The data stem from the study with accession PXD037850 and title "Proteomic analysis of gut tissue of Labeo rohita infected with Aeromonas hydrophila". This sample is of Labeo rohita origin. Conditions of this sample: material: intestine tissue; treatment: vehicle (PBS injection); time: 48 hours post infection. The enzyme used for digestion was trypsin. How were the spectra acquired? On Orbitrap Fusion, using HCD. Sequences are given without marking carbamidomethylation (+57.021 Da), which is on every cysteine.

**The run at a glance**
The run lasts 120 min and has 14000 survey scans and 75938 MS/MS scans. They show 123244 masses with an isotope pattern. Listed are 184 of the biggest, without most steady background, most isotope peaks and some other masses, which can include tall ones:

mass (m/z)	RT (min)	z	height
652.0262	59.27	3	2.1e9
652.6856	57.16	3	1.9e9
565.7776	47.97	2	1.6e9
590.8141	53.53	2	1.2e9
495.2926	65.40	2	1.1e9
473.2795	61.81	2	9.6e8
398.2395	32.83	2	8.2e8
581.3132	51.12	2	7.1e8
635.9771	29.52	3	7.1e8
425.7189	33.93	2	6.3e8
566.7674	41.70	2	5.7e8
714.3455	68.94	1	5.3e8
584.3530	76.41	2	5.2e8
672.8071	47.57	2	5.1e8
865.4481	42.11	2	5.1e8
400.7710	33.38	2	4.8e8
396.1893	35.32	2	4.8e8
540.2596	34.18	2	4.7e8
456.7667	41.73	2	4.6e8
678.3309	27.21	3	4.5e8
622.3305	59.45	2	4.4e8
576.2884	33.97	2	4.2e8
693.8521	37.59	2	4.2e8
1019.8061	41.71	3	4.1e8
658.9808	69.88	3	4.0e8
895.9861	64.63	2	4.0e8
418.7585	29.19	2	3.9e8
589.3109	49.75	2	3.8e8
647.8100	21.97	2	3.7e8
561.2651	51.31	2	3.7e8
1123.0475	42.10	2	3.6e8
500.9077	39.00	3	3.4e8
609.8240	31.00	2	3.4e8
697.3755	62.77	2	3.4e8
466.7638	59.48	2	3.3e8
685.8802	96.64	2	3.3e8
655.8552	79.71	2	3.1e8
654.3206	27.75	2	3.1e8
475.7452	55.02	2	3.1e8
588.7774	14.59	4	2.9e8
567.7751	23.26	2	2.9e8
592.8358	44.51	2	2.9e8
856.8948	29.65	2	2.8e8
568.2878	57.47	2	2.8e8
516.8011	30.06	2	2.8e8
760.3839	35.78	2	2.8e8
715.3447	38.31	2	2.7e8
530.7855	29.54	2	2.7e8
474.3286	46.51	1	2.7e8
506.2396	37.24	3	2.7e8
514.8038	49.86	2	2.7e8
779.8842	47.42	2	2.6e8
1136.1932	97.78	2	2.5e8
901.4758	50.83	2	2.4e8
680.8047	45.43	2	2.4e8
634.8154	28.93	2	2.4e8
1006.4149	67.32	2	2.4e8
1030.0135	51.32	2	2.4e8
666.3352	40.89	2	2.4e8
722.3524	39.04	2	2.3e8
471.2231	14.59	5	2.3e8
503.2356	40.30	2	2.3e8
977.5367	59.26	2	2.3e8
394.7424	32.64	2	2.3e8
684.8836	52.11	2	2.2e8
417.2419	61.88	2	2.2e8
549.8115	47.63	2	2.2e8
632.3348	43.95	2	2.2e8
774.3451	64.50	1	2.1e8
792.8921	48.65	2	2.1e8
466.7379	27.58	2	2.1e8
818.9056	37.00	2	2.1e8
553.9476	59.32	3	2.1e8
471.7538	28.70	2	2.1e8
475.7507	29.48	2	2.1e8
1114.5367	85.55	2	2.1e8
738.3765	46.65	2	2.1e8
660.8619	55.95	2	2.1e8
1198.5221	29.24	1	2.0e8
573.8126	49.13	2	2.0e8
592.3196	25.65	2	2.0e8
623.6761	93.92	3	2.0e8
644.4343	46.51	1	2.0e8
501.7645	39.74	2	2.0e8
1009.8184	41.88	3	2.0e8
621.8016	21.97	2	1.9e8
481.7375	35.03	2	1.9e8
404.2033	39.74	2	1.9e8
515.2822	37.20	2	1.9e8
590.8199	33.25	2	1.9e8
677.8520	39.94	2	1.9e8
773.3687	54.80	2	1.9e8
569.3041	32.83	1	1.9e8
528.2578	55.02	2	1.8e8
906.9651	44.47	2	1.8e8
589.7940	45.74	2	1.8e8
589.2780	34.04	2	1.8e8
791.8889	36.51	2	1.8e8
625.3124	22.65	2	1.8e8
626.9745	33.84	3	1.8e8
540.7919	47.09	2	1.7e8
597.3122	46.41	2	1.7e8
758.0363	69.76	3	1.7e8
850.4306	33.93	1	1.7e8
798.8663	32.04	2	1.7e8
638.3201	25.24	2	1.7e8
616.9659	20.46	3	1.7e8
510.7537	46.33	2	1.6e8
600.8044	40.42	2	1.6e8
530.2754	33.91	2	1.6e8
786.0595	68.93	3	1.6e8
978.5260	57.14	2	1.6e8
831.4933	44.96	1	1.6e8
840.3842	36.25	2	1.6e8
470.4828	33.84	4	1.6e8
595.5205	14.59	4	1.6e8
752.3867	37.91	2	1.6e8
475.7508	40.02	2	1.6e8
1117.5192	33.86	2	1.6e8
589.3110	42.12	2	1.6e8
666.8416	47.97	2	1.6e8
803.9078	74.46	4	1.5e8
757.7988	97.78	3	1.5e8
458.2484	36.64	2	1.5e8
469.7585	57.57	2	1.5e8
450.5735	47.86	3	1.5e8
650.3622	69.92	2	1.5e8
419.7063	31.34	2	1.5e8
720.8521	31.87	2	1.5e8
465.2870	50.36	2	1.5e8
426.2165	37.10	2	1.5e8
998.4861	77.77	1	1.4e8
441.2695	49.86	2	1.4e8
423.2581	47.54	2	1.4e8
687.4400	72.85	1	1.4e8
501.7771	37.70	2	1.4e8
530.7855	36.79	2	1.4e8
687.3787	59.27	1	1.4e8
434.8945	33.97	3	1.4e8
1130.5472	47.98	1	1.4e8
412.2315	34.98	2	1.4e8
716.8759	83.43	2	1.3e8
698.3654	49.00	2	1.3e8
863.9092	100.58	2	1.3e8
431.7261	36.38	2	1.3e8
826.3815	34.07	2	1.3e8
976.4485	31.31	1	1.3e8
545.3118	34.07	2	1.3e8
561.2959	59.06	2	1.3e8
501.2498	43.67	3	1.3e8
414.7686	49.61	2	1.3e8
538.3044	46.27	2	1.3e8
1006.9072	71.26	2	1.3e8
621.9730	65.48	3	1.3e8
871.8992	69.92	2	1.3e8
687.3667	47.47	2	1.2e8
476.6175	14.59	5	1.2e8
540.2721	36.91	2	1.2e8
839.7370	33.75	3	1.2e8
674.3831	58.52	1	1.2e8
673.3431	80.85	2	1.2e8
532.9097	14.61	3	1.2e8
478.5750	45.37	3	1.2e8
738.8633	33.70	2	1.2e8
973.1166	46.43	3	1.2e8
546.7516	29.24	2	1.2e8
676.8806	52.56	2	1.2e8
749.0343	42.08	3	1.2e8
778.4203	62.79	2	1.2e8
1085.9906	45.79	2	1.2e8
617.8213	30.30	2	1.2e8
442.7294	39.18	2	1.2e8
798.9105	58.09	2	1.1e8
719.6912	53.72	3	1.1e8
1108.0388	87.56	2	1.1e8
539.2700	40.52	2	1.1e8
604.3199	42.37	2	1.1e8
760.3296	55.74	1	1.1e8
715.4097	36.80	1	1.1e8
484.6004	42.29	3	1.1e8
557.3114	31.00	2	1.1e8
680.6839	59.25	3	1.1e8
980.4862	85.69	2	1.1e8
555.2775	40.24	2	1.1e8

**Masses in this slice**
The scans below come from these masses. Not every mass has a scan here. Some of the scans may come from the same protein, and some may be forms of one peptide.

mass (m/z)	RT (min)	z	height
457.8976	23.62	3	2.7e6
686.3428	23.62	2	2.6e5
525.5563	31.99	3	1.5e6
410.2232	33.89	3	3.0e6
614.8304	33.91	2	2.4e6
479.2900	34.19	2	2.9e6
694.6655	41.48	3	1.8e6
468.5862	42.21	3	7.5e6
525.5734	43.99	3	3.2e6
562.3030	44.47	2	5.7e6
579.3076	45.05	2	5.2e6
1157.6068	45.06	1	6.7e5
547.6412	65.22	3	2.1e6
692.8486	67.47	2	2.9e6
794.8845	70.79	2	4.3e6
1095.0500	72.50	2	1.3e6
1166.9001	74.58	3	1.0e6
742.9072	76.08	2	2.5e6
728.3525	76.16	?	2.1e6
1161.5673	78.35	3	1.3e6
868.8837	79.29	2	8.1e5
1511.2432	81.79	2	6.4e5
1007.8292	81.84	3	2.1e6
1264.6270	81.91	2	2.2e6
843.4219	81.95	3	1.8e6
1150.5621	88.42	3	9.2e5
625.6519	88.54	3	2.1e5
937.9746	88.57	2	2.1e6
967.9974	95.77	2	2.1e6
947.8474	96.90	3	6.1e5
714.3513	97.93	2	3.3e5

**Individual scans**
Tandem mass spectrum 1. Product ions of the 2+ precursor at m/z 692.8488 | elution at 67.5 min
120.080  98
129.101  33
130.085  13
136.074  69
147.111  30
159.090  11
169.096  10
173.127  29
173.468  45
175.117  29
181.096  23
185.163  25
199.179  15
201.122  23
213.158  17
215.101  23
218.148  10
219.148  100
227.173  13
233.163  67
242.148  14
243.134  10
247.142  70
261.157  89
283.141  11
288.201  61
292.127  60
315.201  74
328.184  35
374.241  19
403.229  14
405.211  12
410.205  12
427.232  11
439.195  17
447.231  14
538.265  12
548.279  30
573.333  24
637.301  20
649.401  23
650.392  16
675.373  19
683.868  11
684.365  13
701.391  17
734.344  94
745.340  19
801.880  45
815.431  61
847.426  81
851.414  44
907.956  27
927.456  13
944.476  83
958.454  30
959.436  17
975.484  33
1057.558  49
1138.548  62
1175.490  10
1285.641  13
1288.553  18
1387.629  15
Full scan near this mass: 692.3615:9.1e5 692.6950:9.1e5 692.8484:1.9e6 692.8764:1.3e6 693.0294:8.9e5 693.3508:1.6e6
Rank 1: VFYQIGETWNK
P(correct): 0.99
Could also be: none found
Source protein: Fibronectin (ROHU_018088, A0A498NCX8)
Labelled peaks: immonium F at 120.080 | y1-H2O at 129.101 | y1-NH3 at 130.085 | immonium Y at 136.074 | y1 at 147.111 | immonium W at 159.090 | a2 at 219.148 | int QI at 242.148 | b2 at 247.142 | y2 at 261.157 | int YQ at 292.127 | int YQI at 405.211 | b3 at 410.205 | int FYQ at 439.195 | y3 at 447.231 | b4 at 538.265 | y4 at 548.279 | y6 at 734.344 | y7 at 847.426 | y8-NH3 at 958.454 | y8 at 975.484 | y9 at 1138.548
Likely co-fragmented peptide: VDILENQAVDLR [z=2] - y1 at 175.117 | b2 at 215.101 | y2 at 288.201 | b3 at 328.184 | y3 at 403.229 | y5 at 573.333 | y6 at 701.391 | y7 at 815.431 | y8 at 944.476 | y9 at 1057.558

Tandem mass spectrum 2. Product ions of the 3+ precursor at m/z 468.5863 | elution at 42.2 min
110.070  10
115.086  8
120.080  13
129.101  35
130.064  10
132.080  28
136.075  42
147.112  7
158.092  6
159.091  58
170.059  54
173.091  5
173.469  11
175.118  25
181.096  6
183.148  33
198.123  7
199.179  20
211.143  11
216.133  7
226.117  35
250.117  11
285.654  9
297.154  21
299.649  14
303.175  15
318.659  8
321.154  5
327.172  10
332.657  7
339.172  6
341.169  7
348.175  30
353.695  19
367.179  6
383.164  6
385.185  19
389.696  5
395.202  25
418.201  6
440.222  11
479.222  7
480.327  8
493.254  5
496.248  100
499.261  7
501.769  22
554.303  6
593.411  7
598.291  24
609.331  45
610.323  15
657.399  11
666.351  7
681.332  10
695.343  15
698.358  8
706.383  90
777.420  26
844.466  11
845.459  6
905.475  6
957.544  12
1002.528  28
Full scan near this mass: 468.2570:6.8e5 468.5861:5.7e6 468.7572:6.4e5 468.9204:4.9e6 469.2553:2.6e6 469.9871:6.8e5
Rank 1: WSKPQAPITGYR
P(correct): 0.99
Could also be: none found
Source protein: Fibronectin (ROHU_018088, A0A498NCX8)
Labelled peaks: immonium Y at 136.075 | y1-NH3 at 158.092 | immonium W at 159.091 | y1 at 175.118 | int PI-CO at 183.148 | int PQ-CO at 198.123 | int PI at 211.143 | int SK at 216.133 | int PQ at 226.117 | int PQA at 297.154 | y2-NH3 at 321.154 | b6-NH3++ at 341.169 | y6++ at 353.695 | b3-NH3 at 385.185 | b7-NH3++ at 389.696 | y3 at 395.202 | y4-NH3 at 479.222 | y9-NH3++ at 493.254 | y4 at 496.248 | b4 at 499.261 | y9++ at 501.769 | y5 at 609.331 | b6-NH3 at 681.332 | b6 at 698.358 | y6 at 706.383 | y7 at 777.420 | y8 at 905.475 | y9 at 1002.528

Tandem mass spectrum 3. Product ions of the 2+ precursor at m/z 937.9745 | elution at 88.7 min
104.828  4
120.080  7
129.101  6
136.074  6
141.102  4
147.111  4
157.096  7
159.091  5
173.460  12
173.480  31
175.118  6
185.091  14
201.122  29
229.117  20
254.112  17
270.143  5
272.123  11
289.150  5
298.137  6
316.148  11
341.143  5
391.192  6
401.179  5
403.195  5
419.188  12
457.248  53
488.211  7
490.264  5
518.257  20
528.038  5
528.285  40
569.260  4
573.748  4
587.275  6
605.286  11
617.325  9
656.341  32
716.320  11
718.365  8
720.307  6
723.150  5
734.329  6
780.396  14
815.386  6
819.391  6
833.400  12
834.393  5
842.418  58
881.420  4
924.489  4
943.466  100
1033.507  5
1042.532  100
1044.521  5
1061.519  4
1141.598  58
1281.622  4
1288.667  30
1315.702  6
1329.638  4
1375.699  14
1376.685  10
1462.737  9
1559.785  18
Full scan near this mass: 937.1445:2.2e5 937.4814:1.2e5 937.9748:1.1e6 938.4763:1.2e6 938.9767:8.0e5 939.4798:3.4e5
Rank 1: DISPSSFVVTWQAPNAR
P(correct): 0.99
Could also be: none found
Source protein: Fibronectin (ROHU_018088, A0A498NCX8)
Labelled peaks: immonium F at 120.080 | int SP-CO at 157.096 | immonium W at 159.091 | y1 at 175.118 | int SP at 185.091 | a2 at 201.122 | b2 at 229.117 | int SPS-H2O at 254.112 | int SPS at 272.123 | b3-H2O at 298.137 | b3 at 316.148 | int PSSF at 419.188 | y4 at 457.248 | int PSSFV at 518.257 | y5 at 528.285 | int PSSFVV at 617.325 | y6 at 656.341 | b7-H2O at 716.320 | b7 at 734.329 | y14++ at 780.396 | b8-H2O at 815.386 | b8 at 833.400 | y7 at 842.418 | y8 at 943.466 | b10 at 1033.507 | y9 at 1042.532 | y10 at 1141.598 | y11 at 1288.667 | b12-H2O at 1329.638 | y12 at 1375.699 | y13 at 1462.737 | y14 at 1559.785

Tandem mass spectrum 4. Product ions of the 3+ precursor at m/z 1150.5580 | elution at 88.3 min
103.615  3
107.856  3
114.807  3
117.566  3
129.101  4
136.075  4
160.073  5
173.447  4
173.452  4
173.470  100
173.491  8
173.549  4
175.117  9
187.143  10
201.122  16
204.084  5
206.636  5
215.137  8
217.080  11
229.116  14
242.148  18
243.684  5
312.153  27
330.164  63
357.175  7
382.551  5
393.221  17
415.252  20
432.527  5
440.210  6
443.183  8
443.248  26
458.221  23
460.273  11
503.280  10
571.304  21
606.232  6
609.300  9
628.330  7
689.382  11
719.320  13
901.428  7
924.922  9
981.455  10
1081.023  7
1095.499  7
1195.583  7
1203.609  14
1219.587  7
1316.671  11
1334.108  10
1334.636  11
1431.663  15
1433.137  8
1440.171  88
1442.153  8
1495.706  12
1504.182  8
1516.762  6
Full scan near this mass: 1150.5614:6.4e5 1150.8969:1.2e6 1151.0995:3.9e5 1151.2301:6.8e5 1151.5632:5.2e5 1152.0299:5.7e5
Rank 1: LTDLQPDTEYLVTLHSEQGNTLSEGVTDAFR
P(correct): 0.90
Could also be: none found
Source protein: Fibronectin (ROHU_018088, A0A498NCX8)
Labelled peaks: immonium Y at 136.075 | y1 at 175.117 | a2 at 187.143 | int VT at 201.122 | b2 at 215.137 | int TD at 217.080 | int DL at 229.116 | int LQ at 242.148 | b3-H2O at 312.153 | b3 at 330.164 | int DLQ at 357.175 | y3 at 393.221 | a4 at 415.252 | b4 at 443.248 | int TDLQ at 458.221 | b5 at 571.304 | int PDTEY at 606.232 | y5 at 609.300 | int PDTEYL at 719.320 | y9 at 981.455 | y20++ at 1081.023 | y11 at 1195.583 | b24-NH3++ at 1334.636 | y26-NH3++ at 1431.663 | y26++ at 1440.171 | y27-NH3++ at 1495.706

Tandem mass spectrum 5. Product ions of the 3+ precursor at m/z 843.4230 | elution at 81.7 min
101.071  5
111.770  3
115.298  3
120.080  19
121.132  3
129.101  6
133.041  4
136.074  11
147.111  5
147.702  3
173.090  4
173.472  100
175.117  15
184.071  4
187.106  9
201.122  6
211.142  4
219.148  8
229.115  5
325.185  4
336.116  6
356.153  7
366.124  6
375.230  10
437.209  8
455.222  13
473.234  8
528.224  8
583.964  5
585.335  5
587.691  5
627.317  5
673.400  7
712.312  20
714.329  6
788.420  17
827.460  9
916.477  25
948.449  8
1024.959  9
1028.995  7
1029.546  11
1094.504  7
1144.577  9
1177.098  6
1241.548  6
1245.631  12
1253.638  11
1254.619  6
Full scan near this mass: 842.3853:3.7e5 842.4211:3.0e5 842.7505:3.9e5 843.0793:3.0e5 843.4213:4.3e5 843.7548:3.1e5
Rank 1: TAGGSVPSPSDLDVTDIQDNALTVR
P(correct): 0.90
Could also be: none found
Source protein: Fibronectin (ROHU_018088, A0A498NCX8)
Labelled peaks: immonium Q at 101.071 | b2 at 173.090 | y1 at 175.117 | b5-H2O at 356.153 | y3 at 375.230 | b6-H2O at 455.222 | b6 at 473.234 | int PSDLD at 528.224 | y6 at 673.400 | y7 at 788.420 | y8 at 916.477 | y10 at 1144.577 | y11 at 1245.631

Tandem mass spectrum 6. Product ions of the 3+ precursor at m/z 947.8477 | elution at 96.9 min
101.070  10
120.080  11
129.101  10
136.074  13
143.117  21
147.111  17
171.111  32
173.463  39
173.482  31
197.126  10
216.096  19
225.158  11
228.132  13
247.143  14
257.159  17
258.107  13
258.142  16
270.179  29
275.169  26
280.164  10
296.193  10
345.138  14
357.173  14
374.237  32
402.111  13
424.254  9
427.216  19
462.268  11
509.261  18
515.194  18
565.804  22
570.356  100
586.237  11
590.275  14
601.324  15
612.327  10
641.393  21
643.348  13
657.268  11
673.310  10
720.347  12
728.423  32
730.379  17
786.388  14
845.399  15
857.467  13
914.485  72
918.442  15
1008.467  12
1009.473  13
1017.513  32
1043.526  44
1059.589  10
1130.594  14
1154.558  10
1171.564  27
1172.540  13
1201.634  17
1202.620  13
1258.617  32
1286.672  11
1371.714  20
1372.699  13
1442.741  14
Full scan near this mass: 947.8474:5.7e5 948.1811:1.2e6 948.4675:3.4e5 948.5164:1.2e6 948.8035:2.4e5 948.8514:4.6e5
Rank 1: GLVPTVEYTINVIALSQEGESAPVVQK
P(correct): 0.99
Could also be: none found
Source protein: Fibronectin (ROHU_018088, A0A498NCX8)
Labelled peaks: immonium Q at 101.070 | y1-H2O at 129.101 | immonium Y at 136.074 | a2 at 143.117 | y1 at 147.111 | b2 at 171.111 | int VP at 197.126 | int SQ at 216.096 | int IN at 228.132 | y2-H2O at 257.159 | int QE at 258.107 | y2-NH3 at 258.142 | b3 at 270.179 | y2 at 275.169 | int PVV at 296.193 | int SQE at 345.138 | y3 at 374.237 | int PVVQ at 424.254 | int PTVE at 427.216 | y5 at 570.356 | int PTVEY at 590.275 | y6 at 641.393 | y7 at 728.423 | y8 at 857.467 | y9 at 914.485 | y10 at 1043.526 | y11-NH3 at 1154.558 | y12 at 1258.617 | y24++ at 1286.672 | y14 at 1442.741

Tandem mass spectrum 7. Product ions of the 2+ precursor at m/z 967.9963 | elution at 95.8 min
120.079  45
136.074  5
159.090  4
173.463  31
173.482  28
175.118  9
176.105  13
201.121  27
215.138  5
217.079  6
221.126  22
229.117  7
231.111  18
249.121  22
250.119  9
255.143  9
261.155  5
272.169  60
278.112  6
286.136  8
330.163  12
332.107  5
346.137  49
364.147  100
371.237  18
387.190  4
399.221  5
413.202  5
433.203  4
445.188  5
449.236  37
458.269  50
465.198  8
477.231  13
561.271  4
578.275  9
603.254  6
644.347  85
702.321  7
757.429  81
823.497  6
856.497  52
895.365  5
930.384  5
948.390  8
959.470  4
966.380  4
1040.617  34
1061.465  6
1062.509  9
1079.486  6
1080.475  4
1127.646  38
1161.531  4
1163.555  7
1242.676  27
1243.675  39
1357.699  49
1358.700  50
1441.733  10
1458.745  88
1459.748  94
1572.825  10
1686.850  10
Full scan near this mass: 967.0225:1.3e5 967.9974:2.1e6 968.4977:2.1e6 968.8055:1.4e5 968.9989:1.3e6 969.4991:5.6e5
Rank 1: FTDITDDSALVIWSVPR
P(correct): 0.99
Could also be: none found
Source protein: Fibronectin (ROHU_018088, A0A498NCX8)
Labelled peaks: immonium F at 120.079 | immonium W at 159.090 | y1 at 175.118 | int DI-CO at 201.121 | int IT at 215.138 | int TD at 217.079 | a2 at 221.126 | int DI at 229.117 | b2-H2O at 231.111 | b2 at 249.121 | y2-NH3 at 255.143 | y2 at 272.169 | int TDI at 330.163 | int TDD at 332.107 | b3-H2O at 346.137 | b3 at 364.147 | y3 at 371.237 | int DITD at 445.188 | a4 at 449.236 | y4 at 458.269 | b4 at 477.231 | b5 at 578.275 | y5 at 644.347 | y6 at 757.429 | y7 at 856.497 | b8 at 895.365 | b9-H2O at 948.390 | precursor-NH3++ at 959.470 | y9 at 1040.617 | b10-H2O at 1061.465 | b10 at 1079.486 | y10 at 1127.646 | y11 at 1242.676 | y11 iso1 at 1243.675 | y12 at 1357.699 | y12 iso1 at 1358.700 | y13-NH3 at 1441.733 | y13 at 1458.745 | y13 iso1 at 1459.748 | y15 at 1686.850

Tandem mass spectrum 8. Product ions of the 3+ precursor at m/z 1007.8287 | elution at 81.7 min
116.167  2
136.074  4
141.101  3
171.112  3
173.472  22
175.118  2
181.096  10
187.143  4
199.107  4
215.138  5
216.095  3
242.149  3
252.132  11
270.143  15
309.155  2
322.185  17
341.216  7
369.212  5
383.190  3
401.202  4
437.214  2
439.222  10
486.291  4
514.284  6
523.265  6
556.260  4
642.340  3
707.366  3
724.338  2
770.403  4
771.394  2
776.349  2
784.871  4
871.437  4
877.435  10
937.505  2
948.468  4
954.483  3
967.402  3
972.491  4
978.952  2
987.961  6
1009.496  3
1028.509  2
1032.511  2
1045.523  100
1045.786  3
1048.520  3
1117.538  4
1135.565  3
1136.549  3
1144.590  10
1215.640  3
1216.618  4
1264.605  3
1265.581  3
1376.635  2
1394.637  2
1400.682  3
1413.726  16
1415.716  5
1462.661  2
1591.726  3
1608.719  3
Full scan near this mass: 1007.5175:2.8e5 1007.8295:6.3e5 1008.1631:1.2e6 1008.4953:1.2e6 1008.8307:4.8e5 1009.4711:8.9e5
Rank 1: TLEGIQQTTYEESQPTAVPAPTEIDFR
P(correct): 0.99
Could also be: none found
Source protein: Fibronectin (ROHU_018088, A0A498NCX8)
Labelled peaks: immonium Y at 136.074 | int GI at 171.112 | y1 at 175.118 | int PT-H2O at 181.096 | a2 at 187.143 | int PT at 199.107 | b2 at 215.138 | int SQ at 216.095 | int IQ at 242.149 | int PTA-H2O at 252.132 | int PTA at 270.143 | y2 at 322.185 | int PTAV at 369.212 | b4-H2O at 383.190 | b4 at 401.202 | y3 at 437.214 | y7++ at 439.222 | a5 at 486.291 | b5 at 514.284 | y9++ at 523.265 | int PTEID at 556.260 | b6 at 642.340 | y13++ at 707.366 | b7 at 770.403 | y14++ at 771.394 | b8 at 871.437 | y7 at 877.435 | y8 at 948.468 | b9-H2O at 954.483 | b9 at 972.491 | y9 at 1045.523 | b10-H2O at 1117.538 | b10 at 1135.565 | y10 at 1144.590 | y11 at 1215.640 | b11 at 1264.605 | y13 at 1413.726 | b13-H2O at 1462.661 | b14 at 1608.719

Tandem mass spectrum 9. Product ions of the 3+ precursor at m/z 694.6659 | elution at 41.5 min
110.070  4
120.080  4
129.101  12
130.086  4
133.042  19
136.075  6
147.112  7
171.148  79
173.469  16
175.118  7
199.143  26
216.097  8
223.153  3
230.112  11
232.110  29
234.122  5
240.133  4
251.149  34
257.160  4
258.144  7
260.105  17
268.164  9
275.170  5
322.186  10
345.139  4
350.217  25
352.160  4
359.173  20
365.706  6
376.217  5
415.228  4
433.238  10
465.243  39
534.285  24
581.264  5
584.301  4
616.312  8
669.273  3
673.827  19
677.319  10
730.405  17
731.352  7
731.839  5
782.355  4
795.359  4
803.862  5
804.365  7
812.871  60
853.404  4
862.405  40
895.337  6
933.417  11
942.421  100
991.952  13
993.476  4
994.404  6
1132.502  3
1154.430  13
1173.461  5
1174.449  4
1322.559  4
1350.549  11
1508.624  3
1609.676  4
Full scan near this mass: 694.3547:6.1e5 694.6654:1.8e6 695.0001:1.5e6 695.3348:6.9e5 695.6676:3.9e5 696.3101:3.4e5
Rank 1: VVCVYDDRESEPVTGTQK
P(correct): 0.99
Could also be: none found
Source protein: Fibronectin (ROHU_018088, A0A498NCX8)
Labelled peaks: y1-H2O at 129.101 | y1-NH3 at 130.086 | immonium C(cam) at 133.042 | immonium Y at 136.075 | y1 at 147.112 | a2 at 171.148 | b2 at 199.143 | int TQ at 230.112 | int VC-CO at 232.110 | y2-H2O at 257.160 | y2-NH3 at 258.144 | int VC at 260.105 | y2 at 275.170 | b3 at 359.173 | y7++ at 365.706 | y3 at 376.217 | y4-H2O at 415.228 | y4 at 433.238 | y5 at 534.285 | int PVTGTQ at 584.301 | y11++ at 616.312 | y12++ at 673.827 | y7 at 730.405 | y14-H2O++ at 803.862 | y14-NH3++ at 804.365 | y14++ at 812.871 | y15-H2O++ at 853.404 | y15++ at 862.405 | y16-H2O++ at 933.417 | y16++ at 942.421 | y17++ at 991.952

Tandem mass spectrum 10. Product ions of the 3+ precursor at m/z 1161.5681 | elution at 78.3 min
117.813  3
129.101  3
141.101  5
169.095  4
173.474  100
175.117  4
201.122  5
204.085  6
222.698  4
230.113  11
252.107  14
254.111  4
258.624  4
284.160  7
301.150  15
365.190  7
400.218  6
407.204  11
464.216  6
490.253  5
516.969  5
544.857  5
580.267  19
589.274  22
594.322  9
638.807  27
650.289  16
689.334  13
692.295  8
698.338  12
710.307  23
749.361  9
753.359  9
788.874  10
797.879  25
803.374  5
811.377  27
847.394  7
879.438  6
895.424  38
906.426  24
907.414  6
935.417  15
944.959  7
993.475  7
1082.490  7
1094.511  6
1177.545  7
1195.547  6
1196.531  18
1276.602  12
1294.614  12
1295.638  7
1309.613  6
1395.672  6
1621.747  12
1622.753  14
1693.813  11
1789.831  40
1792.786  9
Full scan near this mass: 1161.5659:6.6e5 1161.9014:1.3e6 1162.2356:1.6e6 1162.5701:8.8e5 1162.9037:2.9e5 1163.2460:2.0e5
Rank 1: NHLESEPVSTTVTQAVPAPTNLNFGEVGADTMR
P(correct): 0.99
Could also be: none found
Source protein: Fibronectin (ROHU_018088, A0A498NCX8)
Labelled peaks: int PA-CO at 141.101 | int PA at 169.095 | y1 at 175.117 | int TV at 201.122 | int TQ at 230.113 | b2 at 252.107 | int PVS at 284.160 | int TQA at 301.150 | b3 at 365.190 | int VTQA at 400.218 | y3 at 407.204 | b11-H2O++ at 589.274 | int PAPTNL at 594.322 | b12-H2O++ at 638.807 | y6 at 650.289 | b13-H2O++ at 689.334 | b6-H2O at 692.295 | b13++ at 698.338 | b6 at 710.307 | y7 at 749.361 | b14-H2O++ at 753.359 | b15-H2O++ at 788.874 | b15++ at 797.879 | y15++ at 811.377 | y17++ at 895.424 | b8 at 906.426 | y9 at 935.417 | y18++ at 944.959 | y10 at 1082.490 | b10 at 1094.511 | b11-H2O at 1177.545 | b11 at 1195.547 | y11 at 1196.531 | b12-H2O at 1276.602 | b12 at 1294.614 | y12 at 1309.613 | b13 at 1395.672 | y15 at 1621.747 | y15 iso1 at 1622.753 | b16 at 1693.813 | y17 at 1789.831

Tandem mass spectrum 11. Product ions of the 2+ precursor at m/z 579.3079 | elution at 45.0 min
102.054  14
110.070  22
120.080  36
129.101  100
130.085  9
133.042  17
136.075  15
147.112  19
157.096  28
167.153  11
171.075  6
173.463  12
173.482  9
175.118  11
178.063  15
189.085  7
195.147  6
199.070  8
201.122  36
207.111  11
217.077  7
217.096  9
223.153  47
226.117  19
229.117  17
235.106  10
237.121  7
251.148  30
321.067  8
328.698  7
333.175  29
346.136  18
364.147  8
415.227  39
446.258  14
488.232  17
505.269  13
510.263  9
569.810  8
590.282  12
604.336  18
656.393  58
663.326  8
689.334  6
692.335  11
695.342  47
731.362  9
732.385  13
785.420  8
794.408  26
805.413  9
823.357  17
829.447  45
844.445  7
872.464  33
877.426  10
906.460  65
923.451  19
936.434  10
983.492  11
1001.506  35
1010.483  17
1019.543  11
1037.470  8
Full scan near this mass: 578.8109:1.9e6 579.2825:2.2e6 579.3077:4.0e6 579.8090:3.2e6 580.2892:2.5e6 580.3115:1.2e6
Rank 1: GVESEPLIGEK
P(correct): 0.99
Could also be: none found
Source protein: Fibronectin (ROHU_018088, A0A498NCX8)
Labelled peaks: immonium E at 102.054 | a2 at 129.101 | y1-NH3 at 130.085 | y1 at 147.112 | b2 at 157.096 | y6++ at 328.698 | y3 at 333.175 | y4 at 446.258 | y6 at 656.393 | y8 at 872.464 | y9-H2O at 983.492 | y9 at 1001.506
Likely co-fragmented peptide: FSEVGQTSFR [z=2] - y1 at 175.118 | b2 at 235.106 | b3 at 364.147 | y4 at 510.263 | y6 at 695.342 | y7 at 794.408 | y8 at 923.451 | y9 at 1010.483

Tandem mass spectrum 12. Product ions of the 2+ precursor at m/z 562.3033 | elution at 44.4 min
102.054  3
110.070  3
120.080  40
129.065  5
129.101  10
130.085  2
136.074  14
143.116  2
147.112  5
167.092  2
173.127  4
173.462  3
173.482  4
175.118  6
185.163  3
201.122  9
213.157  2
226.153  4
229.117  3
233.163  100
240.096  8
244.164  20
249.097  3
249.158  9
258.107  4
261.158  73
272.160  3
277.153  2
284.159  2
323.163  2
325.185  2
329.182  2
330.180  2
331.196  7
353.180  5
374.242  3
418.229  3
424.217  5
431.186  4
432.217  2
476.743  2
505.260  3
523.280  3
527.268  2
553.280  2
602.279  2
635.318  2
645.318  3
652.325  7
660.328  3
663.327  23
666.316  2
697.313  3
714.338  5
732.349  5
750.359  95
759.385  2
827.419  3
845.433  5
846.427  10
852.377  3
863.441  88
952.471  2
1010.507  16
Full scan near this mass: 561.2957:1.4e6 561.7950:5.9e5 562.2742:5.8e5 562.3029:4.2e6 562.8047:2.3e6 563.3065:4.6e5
Rank 1: LFISTGSSSPK
P(correct): 0.99
Could also be: none found
Source protein: Fibronectin (ROHU_018088, A0A498NCX8)
Labelled peaks: immonium F at 120.080 | y1-H2O at 129.101 | y1-NH3 at 130.085 | y1 at 147.112 | int IS-CO at 173.127 | int IS at 201.122 | y2-H2O at 226.153 | a2 at 233.163 | y2 at 244.164 | b2 at 261.158 | y7-H2O++ at 323.163 | y3 at 331.196 | b3 at 374.242 | y4 at 418.229 | y5 at 505.260 | y7-H2O at 645.318 | y7 at 663.327 | y8-H2O at 732.349 | y8 at 750.359 | y9-H2O at 845.433 | y9 at 863.441 | y10 at 1010.507

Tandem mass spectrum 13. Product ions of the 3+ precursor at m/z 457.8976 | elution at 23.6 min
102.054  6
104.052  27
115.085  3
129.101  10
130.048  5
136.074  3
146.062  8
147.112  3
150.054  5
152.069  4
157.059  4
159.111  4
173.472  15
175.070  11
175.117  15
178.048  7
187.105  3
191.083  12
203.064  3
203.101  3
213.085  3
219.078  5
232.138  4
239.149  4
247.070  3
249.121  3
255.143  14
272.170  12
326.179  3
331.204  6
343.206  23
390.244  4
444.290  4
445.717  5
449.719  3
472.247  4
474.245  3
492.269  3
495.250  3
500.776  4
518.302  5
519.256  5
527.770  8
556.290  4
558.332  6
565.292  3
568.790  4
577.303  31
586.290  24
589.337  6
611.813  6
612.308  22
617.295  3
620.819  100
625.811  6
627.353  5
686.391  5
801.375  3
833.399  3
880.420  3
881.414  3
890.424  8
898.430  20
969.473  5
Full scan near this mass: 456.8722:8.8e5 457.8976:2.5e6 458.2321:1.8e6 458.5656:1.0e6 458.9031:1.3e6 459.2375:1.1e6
Rank 1: MSVRPSQGGEAPR
P(correct): 0.99
Could also be: none found
Source protein: Fibronectin (ROHU_018088, A0A498NCX8)
Labelled peaks: immonium E at 102.054 | immonium M at 104.052 | int SV-CO at 159.111 | y1 at 175.117 | int SV at 187.105 | a2 at 191.083 | b2 at 219.078 | y2-NH3 at 255.143 | y2 at 272.170 | y3-NH3 at 326.179 | y3 at 343.206 | y9++ at 449.719 | y4 at 472.247 | b4 at 474.245 | y10-NH3++ at 519.256 | y10++ at 527.770 | y11-NH3++ at 568.790 | y11++ at 577.303 | y6 at 586.290 | y12-H2O++ at 611.813 | y12-NH3++ at 612.308 | y12++ at 620.819 | y8 at 801.375 | y9-H2O at 880.420 | y9 at 898.430

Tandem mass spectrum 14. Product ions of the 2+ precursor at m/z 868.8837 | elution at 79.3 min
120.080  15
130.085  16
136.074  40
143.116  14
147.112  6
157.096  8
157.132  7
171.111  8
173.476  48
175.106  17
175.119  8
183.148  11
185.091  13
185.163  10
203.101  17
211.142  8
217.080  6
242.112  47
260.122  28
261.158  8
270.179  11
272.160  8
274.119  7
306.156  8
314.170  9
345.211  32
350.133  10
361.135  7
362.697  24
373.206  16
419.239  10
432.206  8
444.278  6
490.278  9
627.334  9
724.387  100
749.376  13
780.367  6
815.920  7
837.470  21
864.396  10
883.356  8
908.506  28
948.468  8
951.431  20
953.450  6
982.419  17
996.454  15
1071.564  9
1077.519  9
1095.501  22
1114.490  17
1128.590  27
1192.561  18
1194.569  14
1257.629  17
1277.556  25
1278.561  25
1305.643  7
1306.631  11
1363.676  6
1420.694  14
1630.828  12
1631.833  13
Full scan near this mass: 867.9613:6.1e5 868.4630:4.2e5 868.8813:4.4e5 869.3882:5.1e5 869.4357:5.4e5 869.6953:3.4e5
Rank 1: TDSGVYYSN[Deamidated]GMSWIR
P(correct): 0.90
Could also be: none found
Source protein: Fibronectin (ROHU_018088, A0A498NCX8)
Labelled peaks: immonium Y at 136.074 | y1 at 175.119 | b2 at 217.080 | b4 at 361.135 | y6 at 749.376 | y7 at 864.396 | y8 at 951.431 | y9 at 1114.490 | y10 at 1277.556 | y10 iso1 at 1278.561

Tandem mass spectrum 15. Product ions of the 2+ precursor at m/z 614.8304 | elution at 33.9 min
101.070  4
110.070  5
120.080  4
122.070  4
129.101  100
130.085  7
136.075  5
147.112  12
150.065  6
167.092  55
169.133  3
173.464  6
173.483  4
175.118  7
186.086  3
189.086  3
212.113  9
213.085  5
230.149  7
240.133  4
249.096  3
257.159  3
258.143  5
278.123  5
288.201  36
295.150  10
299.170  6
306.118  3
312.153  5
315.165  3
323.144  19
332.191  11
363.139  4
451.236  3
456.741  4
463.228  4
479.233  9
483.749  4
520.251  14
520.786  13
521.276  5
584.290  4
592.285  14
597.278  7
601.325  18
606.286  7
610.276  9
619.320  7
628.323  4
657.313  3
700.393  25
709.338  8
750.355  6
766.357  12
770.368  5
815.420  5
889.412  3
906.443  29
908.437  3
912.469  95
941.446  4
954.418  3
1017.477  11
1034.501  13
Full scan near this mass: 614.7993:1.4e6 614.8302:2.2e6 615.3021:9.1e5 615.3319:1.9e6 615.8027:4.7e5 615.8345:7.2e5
Rank 1: STKPDVPTDLR
P(correct): 0.99
Could also be: none found
Source protein: Fibronectin (ROHU_018088, A0A498NCX8)
Labelled peaks: y1 at 175.118 | b2 at 189.086 | y2 at 288.201 | b3-H2O at 299.170 | int PDV at 312.153 | y8++ at 456.741 | y9++ at 520.786 | y5 at 601.325 | b6 at 628.323 | y6 at 700.393 | y7 at 815.420 | y8 at 912.469 | b9 at 941.446

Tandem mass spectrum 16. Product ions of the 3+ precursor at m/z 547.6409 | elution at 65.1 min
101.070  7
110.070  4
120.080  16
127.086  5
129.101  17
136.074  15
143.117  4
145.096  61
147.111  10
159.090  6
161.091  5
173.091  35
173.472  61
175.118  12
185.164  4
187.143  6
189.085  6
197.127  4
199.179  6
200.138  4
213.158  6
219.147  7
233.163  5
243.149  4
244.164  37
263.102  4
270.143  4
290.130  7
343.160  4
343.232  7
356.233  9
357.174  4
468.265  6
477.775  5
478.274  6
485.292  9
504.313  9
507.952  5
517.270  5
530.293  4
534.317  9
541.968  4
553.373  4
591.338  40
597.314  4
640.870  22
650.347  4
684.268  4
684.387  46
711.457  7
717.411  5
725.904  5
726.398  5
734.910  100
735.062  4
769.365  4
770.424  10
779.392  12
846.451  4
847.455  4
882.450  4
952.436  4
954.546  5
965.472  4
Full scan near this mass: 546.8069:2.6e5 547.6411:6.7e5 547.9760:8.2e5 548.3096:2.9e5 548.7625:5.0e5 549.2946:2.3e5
Rank 1: TATSVNIQDLLPGRR
P(correct): 0.99
Could also be: none found
Source protein: Fibronectin (ROHU_018088, A0A498NCX8)
Labelled peaks: immonium Q at 101.070 | a2 at 145.096 | int TS-CO at 161.091 | b2 at 173.091 | y1 at 175.118 | int TS at 189.085 | y4++ at 243.149 | b4-H2O at 343.160 | y6++ at 356.233 | int IQD at 357.174 | y4-NH3 at 468.265 | y8++ at 477.775 | y4 at 485.292 | y9++ at 534.317 | y10++ at 591.338 | y11++ at 640.870 | y12++ at 684.387 | y6 at 711.457 | y13-H2O++ at 725.904 | y13-NH3++ at 726.398 | y13++ at 734.910 | y14++ at 770.424 | y8 at 954.546

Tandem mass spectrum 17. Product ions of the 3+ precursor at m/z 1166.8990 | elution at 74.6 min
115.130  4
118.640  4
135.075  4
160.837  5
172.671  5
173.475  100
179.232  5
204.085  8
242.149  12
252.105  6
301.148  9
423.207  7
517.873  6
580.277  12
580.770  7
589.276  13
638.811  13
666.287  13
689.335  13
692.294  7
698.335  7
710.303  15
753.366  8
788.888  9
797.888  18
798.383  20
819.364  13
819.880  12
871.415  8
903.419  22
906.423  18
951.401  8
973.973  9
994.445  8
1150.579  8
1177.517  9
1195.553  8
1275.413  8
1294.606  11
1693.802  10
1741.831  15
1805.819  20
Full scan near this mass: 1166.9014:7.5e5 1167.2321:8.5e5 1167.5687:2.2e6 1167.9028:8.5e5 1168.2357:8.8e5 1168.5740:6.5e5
Relative to scan 10, the neutral mass is about 15.99 Da heavier. Recurring here: that scan's b2, b6, b8, b11, b12, b13++, b15++ and b16. Shifted by that mass, divided by the ion's charge: scan 10's y3 to 423.207, y6 to 666.287, y9 to 951.401, y15++ to 819.364, y17 to 1805.819.
Rank 1: NHLESEPVSTTVTQAVPAPTNLNFGEVGADTM[Oxidation]R
P(correct): 0.90
Could also be: none found
Source protein: Fibronectin (ROHU_018088, A0A498NCX8)
Labelled peaks: b2 at 252.105 | int TQA at 301.148 | y3 at 423.207 | b11-H2O++ at 589.276 | b12-H2O++ at 638.811 | y6 at 666.287 | b13-H2O++ at 689.335 | b6-H2O at 692.294 | b13++ at 698.335 | b6 at 710.303 | b14-H2O++ at 753.366 | b15-H2O++ at 788.888 | b15++ at 797.888 | b15++ iso1 at 798.383 | y15++ at 819.364 | y17-CH4SO++ at 871.415 | y17++ at 903.419 | b8 at 906.423 | y9 at 951.401 | b11-H2O at 1177.517 | b11 at 1195.553 | b12 at 1294.606 | b16 at 1693.802 | y17-CH4SO at 1741.831 | y17 at 1805.819

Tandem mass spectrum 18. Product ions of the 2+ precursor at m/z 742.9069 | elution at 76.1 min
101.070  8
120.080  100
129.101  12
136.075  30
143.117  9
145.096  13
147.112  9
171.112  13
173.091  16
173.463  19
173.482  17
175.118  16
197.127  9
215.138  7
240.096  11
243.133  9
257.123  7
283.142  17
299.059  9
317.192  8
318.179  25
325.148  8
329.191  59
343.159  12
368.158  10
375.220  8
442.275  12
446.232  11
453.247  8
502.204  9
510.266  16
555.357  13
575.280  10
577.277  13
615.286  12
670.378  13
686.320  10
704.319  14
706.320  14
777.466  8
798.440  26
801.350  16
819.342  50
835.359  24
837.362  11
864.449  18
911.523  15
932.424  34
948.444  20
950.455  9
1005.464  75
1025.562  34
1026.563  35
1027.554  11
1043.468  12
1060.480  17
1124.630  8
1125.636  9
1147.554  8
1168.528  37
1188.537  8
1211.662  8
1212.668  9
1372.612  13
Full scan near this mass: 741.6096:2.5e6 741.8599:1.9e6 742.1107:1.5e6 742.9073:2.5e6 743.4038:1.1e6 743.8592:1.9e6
Relative to scan 16, this peptide measures about 156.10 Da lighter. Recurring here: scan 16's b2 and y1. Shifted by that mass: scan 16's y4 to 329.191 (y3 here), y6 to 555.357 (y5 here), y8 to 798.440 (y7 here).
Rank 1: TATSVNIQDLLPGR
P(correct): 0.99
Could also be: none found
Source protein: Fibronectin (ROHU_018088, A0A498NCX8)
Labelled peaks: immonium Q at 101.070 | a2 at 145.096 | b2 at 173.091 | y1 at 175.118 | y3 at 329.191 | b4-H2O at 343.159 | y4 at 442.275 | y5 at 555.357 | y6 at 670.378 | y7 at 798.440 | y8 at 911.523 | y9 at 1025.562 | y9 iso1 at 1026.563 | y10 at 1124.630 | y10 iso1 at 1125.636 | y11 at 1211.662 | y11 iso1 at 1212.668
Likely co-fragmented peptide: LGFYGLEESDLDK [z=2] - y1 at 147.112 | b2 at 171.112 | b3 at 318.179 | y3 at 375.220 | y5 at 577.277 | y6 at 706.320 | y7 at 835.359 | y8 at 948.444 | y9 at 1005.464 | y10 at 1168.528 | y12 at 1372.612

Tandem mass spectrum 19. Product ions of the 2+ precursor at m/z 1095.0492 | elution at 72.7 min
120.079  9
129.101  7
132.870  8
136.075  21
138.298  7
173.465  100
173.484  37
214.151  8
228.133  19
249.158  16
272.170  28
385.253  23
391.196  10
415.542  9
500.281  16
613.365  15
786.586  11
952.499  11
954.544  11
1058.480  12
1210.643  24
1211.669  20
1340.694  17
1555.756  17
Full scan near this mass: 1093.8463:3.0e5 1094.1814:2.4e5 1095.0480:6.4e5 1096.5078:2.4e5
Rank 1: VQYELSEEGAQQNVIDLPR at M+1
P(correct): 0.99
Could also be: none found
Source protein: Fibronectin (ROHU_018088, A0A498NCX8)
Labelled peaks: immonium Y at 136.075 | b2 at 228.133 | y2 at 272.170 | y3 at 385.253 | b3 at 391.196 | y4 at 500.281 | y5 at 613.365 | y8 at 954.544 | y11 at 1210.643 | y14 at 1555.756

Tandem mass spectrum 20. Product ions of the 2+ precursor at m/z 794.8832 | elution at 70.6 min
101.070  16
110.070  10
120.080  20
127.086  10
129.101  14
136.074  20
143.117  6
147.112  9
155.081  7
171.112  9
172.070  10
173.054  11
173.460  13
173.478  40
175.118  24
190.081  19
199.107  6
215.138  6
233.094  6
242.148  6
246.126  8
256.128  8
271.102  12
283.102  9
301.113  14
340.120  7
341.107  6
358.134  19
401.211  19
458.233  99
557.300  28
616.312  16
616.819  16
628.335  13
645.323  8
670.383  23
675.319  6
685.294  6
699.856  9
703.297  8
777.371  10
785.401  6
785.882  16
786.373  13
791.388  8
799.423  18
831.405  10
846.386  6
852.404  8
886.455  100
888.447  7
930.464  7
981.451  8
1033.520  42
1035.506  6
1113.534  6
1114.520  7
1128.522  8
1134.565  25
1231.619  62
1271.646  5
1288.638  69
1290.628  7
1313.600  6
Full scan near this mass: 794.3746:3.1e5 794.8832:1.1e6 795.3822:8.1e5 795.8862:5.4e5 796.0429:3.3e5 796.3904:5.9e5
Rank 1: DGQGPTFSELVGPER
P(correct): 0.99
Could also be: none found
Source protein: Fibronectin (ROHU_018088, A0A498NCX8)
Labelled peaks: immonium Q at 101.070 | immonium F at 120.080 | int GP-CO at 127.086 | int GP at 155.081 | int PT-CO at 171.112 | b2 at 173.054 | y1 at 175.118 | int PT at 199.107 | int GPT at 256.128 | b3-H2O at 283.102 | b3 at 301.113 | b4-H2O at 340.120 | b4-NH3 at 341.107 | b4 at 358.134 | y3 at 401.211 | y4 at 458.233 | y5 at 557.300 | y11++ at 616.312 | y6 at 670.383 | b7-H2O at 685.294 | y13-H2O++ at 699.856 | b7 at 703.297 | y7 at 799.423 | y8 at 886.455 | y9 at 1033.520 | y10 at 1134.565 | y11 at 1231.619 | y12 at 1288.638

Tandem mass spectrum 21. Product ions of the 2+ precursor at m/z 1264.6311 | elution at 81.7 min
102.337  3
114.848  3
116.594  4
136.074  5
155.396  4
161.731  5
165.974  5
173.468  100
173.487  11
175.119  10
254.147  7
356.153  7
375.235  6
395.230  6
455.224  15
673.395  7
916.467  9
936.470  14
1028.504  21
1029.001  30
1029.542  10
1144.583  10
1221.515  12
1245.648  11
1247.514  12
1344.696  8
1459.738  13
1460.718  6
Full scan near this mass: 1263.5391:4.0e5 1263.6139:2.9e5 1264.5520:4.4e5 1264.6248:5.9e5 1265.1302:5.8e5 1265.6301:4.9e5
The same neutral mass as scan 5, in a different charge state and at about the same time. Recurring here: that scan's y1, y3, y6, y8, y10 and y11.
Rank 1: TAGGSVPSPSDLDVTDIQDNALTVR
P(correct): 0.90
Could also be: none found
Source protein: Fibronectin (ROHU_018088, A0A498NCX8)
Labelled peaks: y1 at 175.119 | b5-H2O at 356.153 | y3 at 375.235 | b6-H2O at 455.224 | y6 at 673.395 | y8 at 916.467 | y17++ at 936.470 | y19++ at 1028.504 | y19++ iso1 at 1029.001 | y10 at 1144.583 | y11 at 1245.648 | y12 at 1344.696 | y13 at 1459.738

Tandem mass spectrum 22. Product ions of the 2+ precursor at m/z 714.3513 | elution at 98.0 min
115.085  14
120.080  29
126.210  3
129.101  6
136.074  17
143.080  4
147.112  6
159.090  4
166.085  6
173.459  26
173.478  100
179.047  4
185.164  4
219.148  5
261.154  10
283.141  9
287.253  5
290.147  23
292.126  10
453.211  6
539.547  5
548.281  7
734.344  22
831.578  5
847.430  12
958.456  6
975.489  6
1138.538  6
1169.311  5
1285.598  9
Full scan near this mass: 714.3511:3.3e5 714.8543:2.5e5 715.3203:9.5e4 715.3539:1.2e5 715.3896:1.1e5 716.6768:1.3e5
Relative to scan 1, the neutral mass is about 43.01 Da heavier. Recurring here: scan 1's y1, y2, y4, y6, y7, y8 and y9. Shifted by that mass: that scan's b2 to 290.147, b3 to 453.211.
Rank 1: [Carbamyl]-VFYQIGETWNK
P(correct): 0.85
Could also be: none found
Source protein: Fibronectin (ROHU_018088, A0A498NCX8)
Labelled peaks: a1 at 115.085 | immonium F at 120.080 | y1-H2O at 129.101 | immonium Y at 136.074 | b1 at 143.080 | y1 at 147.112 | immonium W at 159.090 | y2 at 261.154 | b2 at 290.147 | int YQ at 292.126 | b3 at 453.211 | y4 at 548.281 | y6 at 734.344 | y7 at 847.430 | y8-NH3 at 958.456 | y8 at 975.489 | y9 at 1138.538 | y10 at 1285.598

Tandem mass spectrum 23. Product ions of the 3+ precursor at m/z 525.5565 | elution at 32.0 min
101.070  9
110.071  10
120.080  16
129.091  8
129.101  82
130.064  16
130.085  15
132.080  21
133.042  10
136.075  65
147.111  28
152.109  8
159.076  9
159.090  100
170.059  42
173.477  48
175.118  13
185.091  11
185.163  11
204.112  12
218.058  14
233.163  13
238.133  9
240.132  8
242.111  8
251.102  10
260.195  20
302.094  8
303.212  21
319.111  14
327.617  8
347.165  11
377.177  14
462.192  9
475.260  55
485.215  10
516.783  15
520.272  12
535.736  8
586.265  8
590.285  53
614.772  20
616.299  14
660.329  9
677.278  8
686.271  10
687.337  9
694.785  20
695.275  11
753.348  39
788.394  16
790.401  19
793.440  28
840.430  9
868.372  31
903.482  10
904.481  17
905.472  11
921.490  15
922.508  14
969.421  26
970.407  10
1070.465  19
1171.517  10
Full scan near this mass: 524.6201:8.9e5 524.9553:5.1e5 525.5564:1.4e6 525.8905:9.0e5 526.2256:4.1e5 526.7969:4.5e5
Rank 1: WCGTTTDYDGDRK
P(correct): 0.99
Could also be: none found
Source protein: Fibronectin (ROHU_018088, A0A498NCX8)
Labelled peaks: y1-H2O at 129.101 | y1-NH3 at 130.085 | immonium C(cam) at 133.042 | immonium Y at 136.075 | y1 at 147.111 | y2++ at 152.109 | int GT at 159.076 | immonium W at 159.090 | int CG at 218.058 | y4++ at 238.133 | y2 at 303.212 | y6++ at 377.177 | y4 at 475.260 | y8++ at 485.215 | y9++ at 535.736 | y10++ at 586.265 | y5 at 590.285 | y11++ at 614.772 | y12-NH3++ at 686.271 | y12++ at 694.785 | y6 at 753.348 | y7 at 868.372 | y8 at 969.421 | y9 at 1070.465 | y10 at 1171.517

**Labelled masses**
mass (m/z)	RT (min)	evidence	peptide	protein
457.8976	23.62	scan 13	MSVRPSQGGEAPR	Fibronectin (A0A498NCX8)
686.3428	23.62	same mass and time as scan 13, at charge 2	MSVRPSQGGEAPR	Fibronectin (A0A498NCX8)
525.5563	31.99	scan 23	WCGTTTDYDGDRK	Fibronectin (A0A498NCX8)
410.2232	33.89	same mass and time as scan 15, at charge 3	STKPDVPTDLR	Fibronectin (A0A498NCX8)
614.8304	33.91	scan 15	STKPDVPTDLR	Fibronectin (A0A498NCX8)
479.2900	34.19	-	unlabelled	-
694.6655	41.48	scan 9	VVCVYDDRESEPVTGTQK	Fibronectin (A0A498NCX8)
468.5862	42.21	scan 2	WSKPQAPITGYR	Fibronectin (A0A498NCX8)
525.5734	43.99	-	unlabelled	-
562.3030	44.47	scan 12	LFISTGSSSPK	Fibronectin (A0A498NCX8)
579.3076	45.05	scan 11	GVESEPLIGEK	Fibronectin (A0A498NCX8)
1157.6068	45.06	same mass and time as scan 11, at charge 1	GVESEPLIGEK	Fibronectin (A0A498NCX8)
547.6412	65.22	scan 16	TATSVNIQDLLPGRR	Fibronectin (A0A498NCX8)
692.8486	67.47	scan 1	VFYQIGETWNK	Fibronectin (A0A498NCX8)
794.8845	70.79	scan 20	DGQGPTFSELVGPER	Fibronectin (A0A498NCX8)
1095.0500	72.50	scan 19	VQYELSEEGAQQNVIDLPR at M+1	Fibronectin (A0A498NCX8)
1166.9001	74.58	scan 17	NHLESEPVSTTVTQAVPAPTNLNFGEVGADTM[Oxidation]R	Fibronectin (A0A498NCX8)
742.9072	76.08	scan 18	TATSVNIQDLLPGR	Fibronectin (A0A498NCX8)
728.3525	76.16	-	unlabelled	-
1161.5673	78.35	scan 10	NHLESEPVSTTVTQAVPAPTNLNFGEVGADTMR	Fibronectin (A0A498NCX8)
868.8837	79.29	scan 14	TDSGVYYSN[Deamidated]GMSWIR	Fibronectin (A0A498NCX8)
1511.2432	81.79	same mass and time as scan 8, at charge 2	TLEGIQQTTYEESQPTAVPAPTEIDFR	Fibronectin (A0A498NCX8)
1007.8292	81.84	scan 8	TLEGIQQTTYEESQPTAVPAPTEIDFR	Fibronectin (A0A498NCX8)
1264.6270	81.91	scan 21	TAGGSVPSPSDLDVTDIQDNALTVR	Fibronectin (A0A498NCX8)
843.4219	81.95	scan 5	TAGGSVPSPSDLDVTDIQDNALTVR	Fibronectin (A0A498NCX8)
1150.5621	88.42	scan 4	LTDLQPDTEYLVTLHSEQGNTLSEGVTDAFR	Fibronectin (A0A498NCX8)
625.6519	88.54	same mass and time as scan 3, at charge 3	DISPSSFVVTWQAPNAR	Fibronectin (A0A498NCX8)
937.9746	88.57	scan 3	DISPSSFVVTWQAPNAR	Fibronectin (A0A498NCX8)
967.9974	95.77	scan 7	FTDITDDSALVIWSVPR	Fibronectin (A0A498NCX8)
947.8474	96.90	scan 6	GLVPTVEYTINVIALSQEGESAPVVQK	Fibronectin (A0A498NCX8)
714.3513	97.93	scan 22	[Carbamyl]-VFYQIGETWNK	Fibronectin (A0A498NCX8)

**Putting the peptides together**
- Scans 1, 2, 3, 4, 5, 6, 7, 8, 9, 10, 11, 12, 13, 14, 15, 16, 17, 18, 19, 20, 21, 22 and 23: 20 peptides of Fibronectin (ROHU_018088, A0A498NCX8). These scans cover residues 295-309, 431-443, 554-564, 703-736, 782-793, 950-988, 996-1006, 1019-1049, 1083-1095, 1189-1221, 1277-1294, 1478-1502, 1521-1535, 1542-1568 and 1656-1699 of its 2343 residues.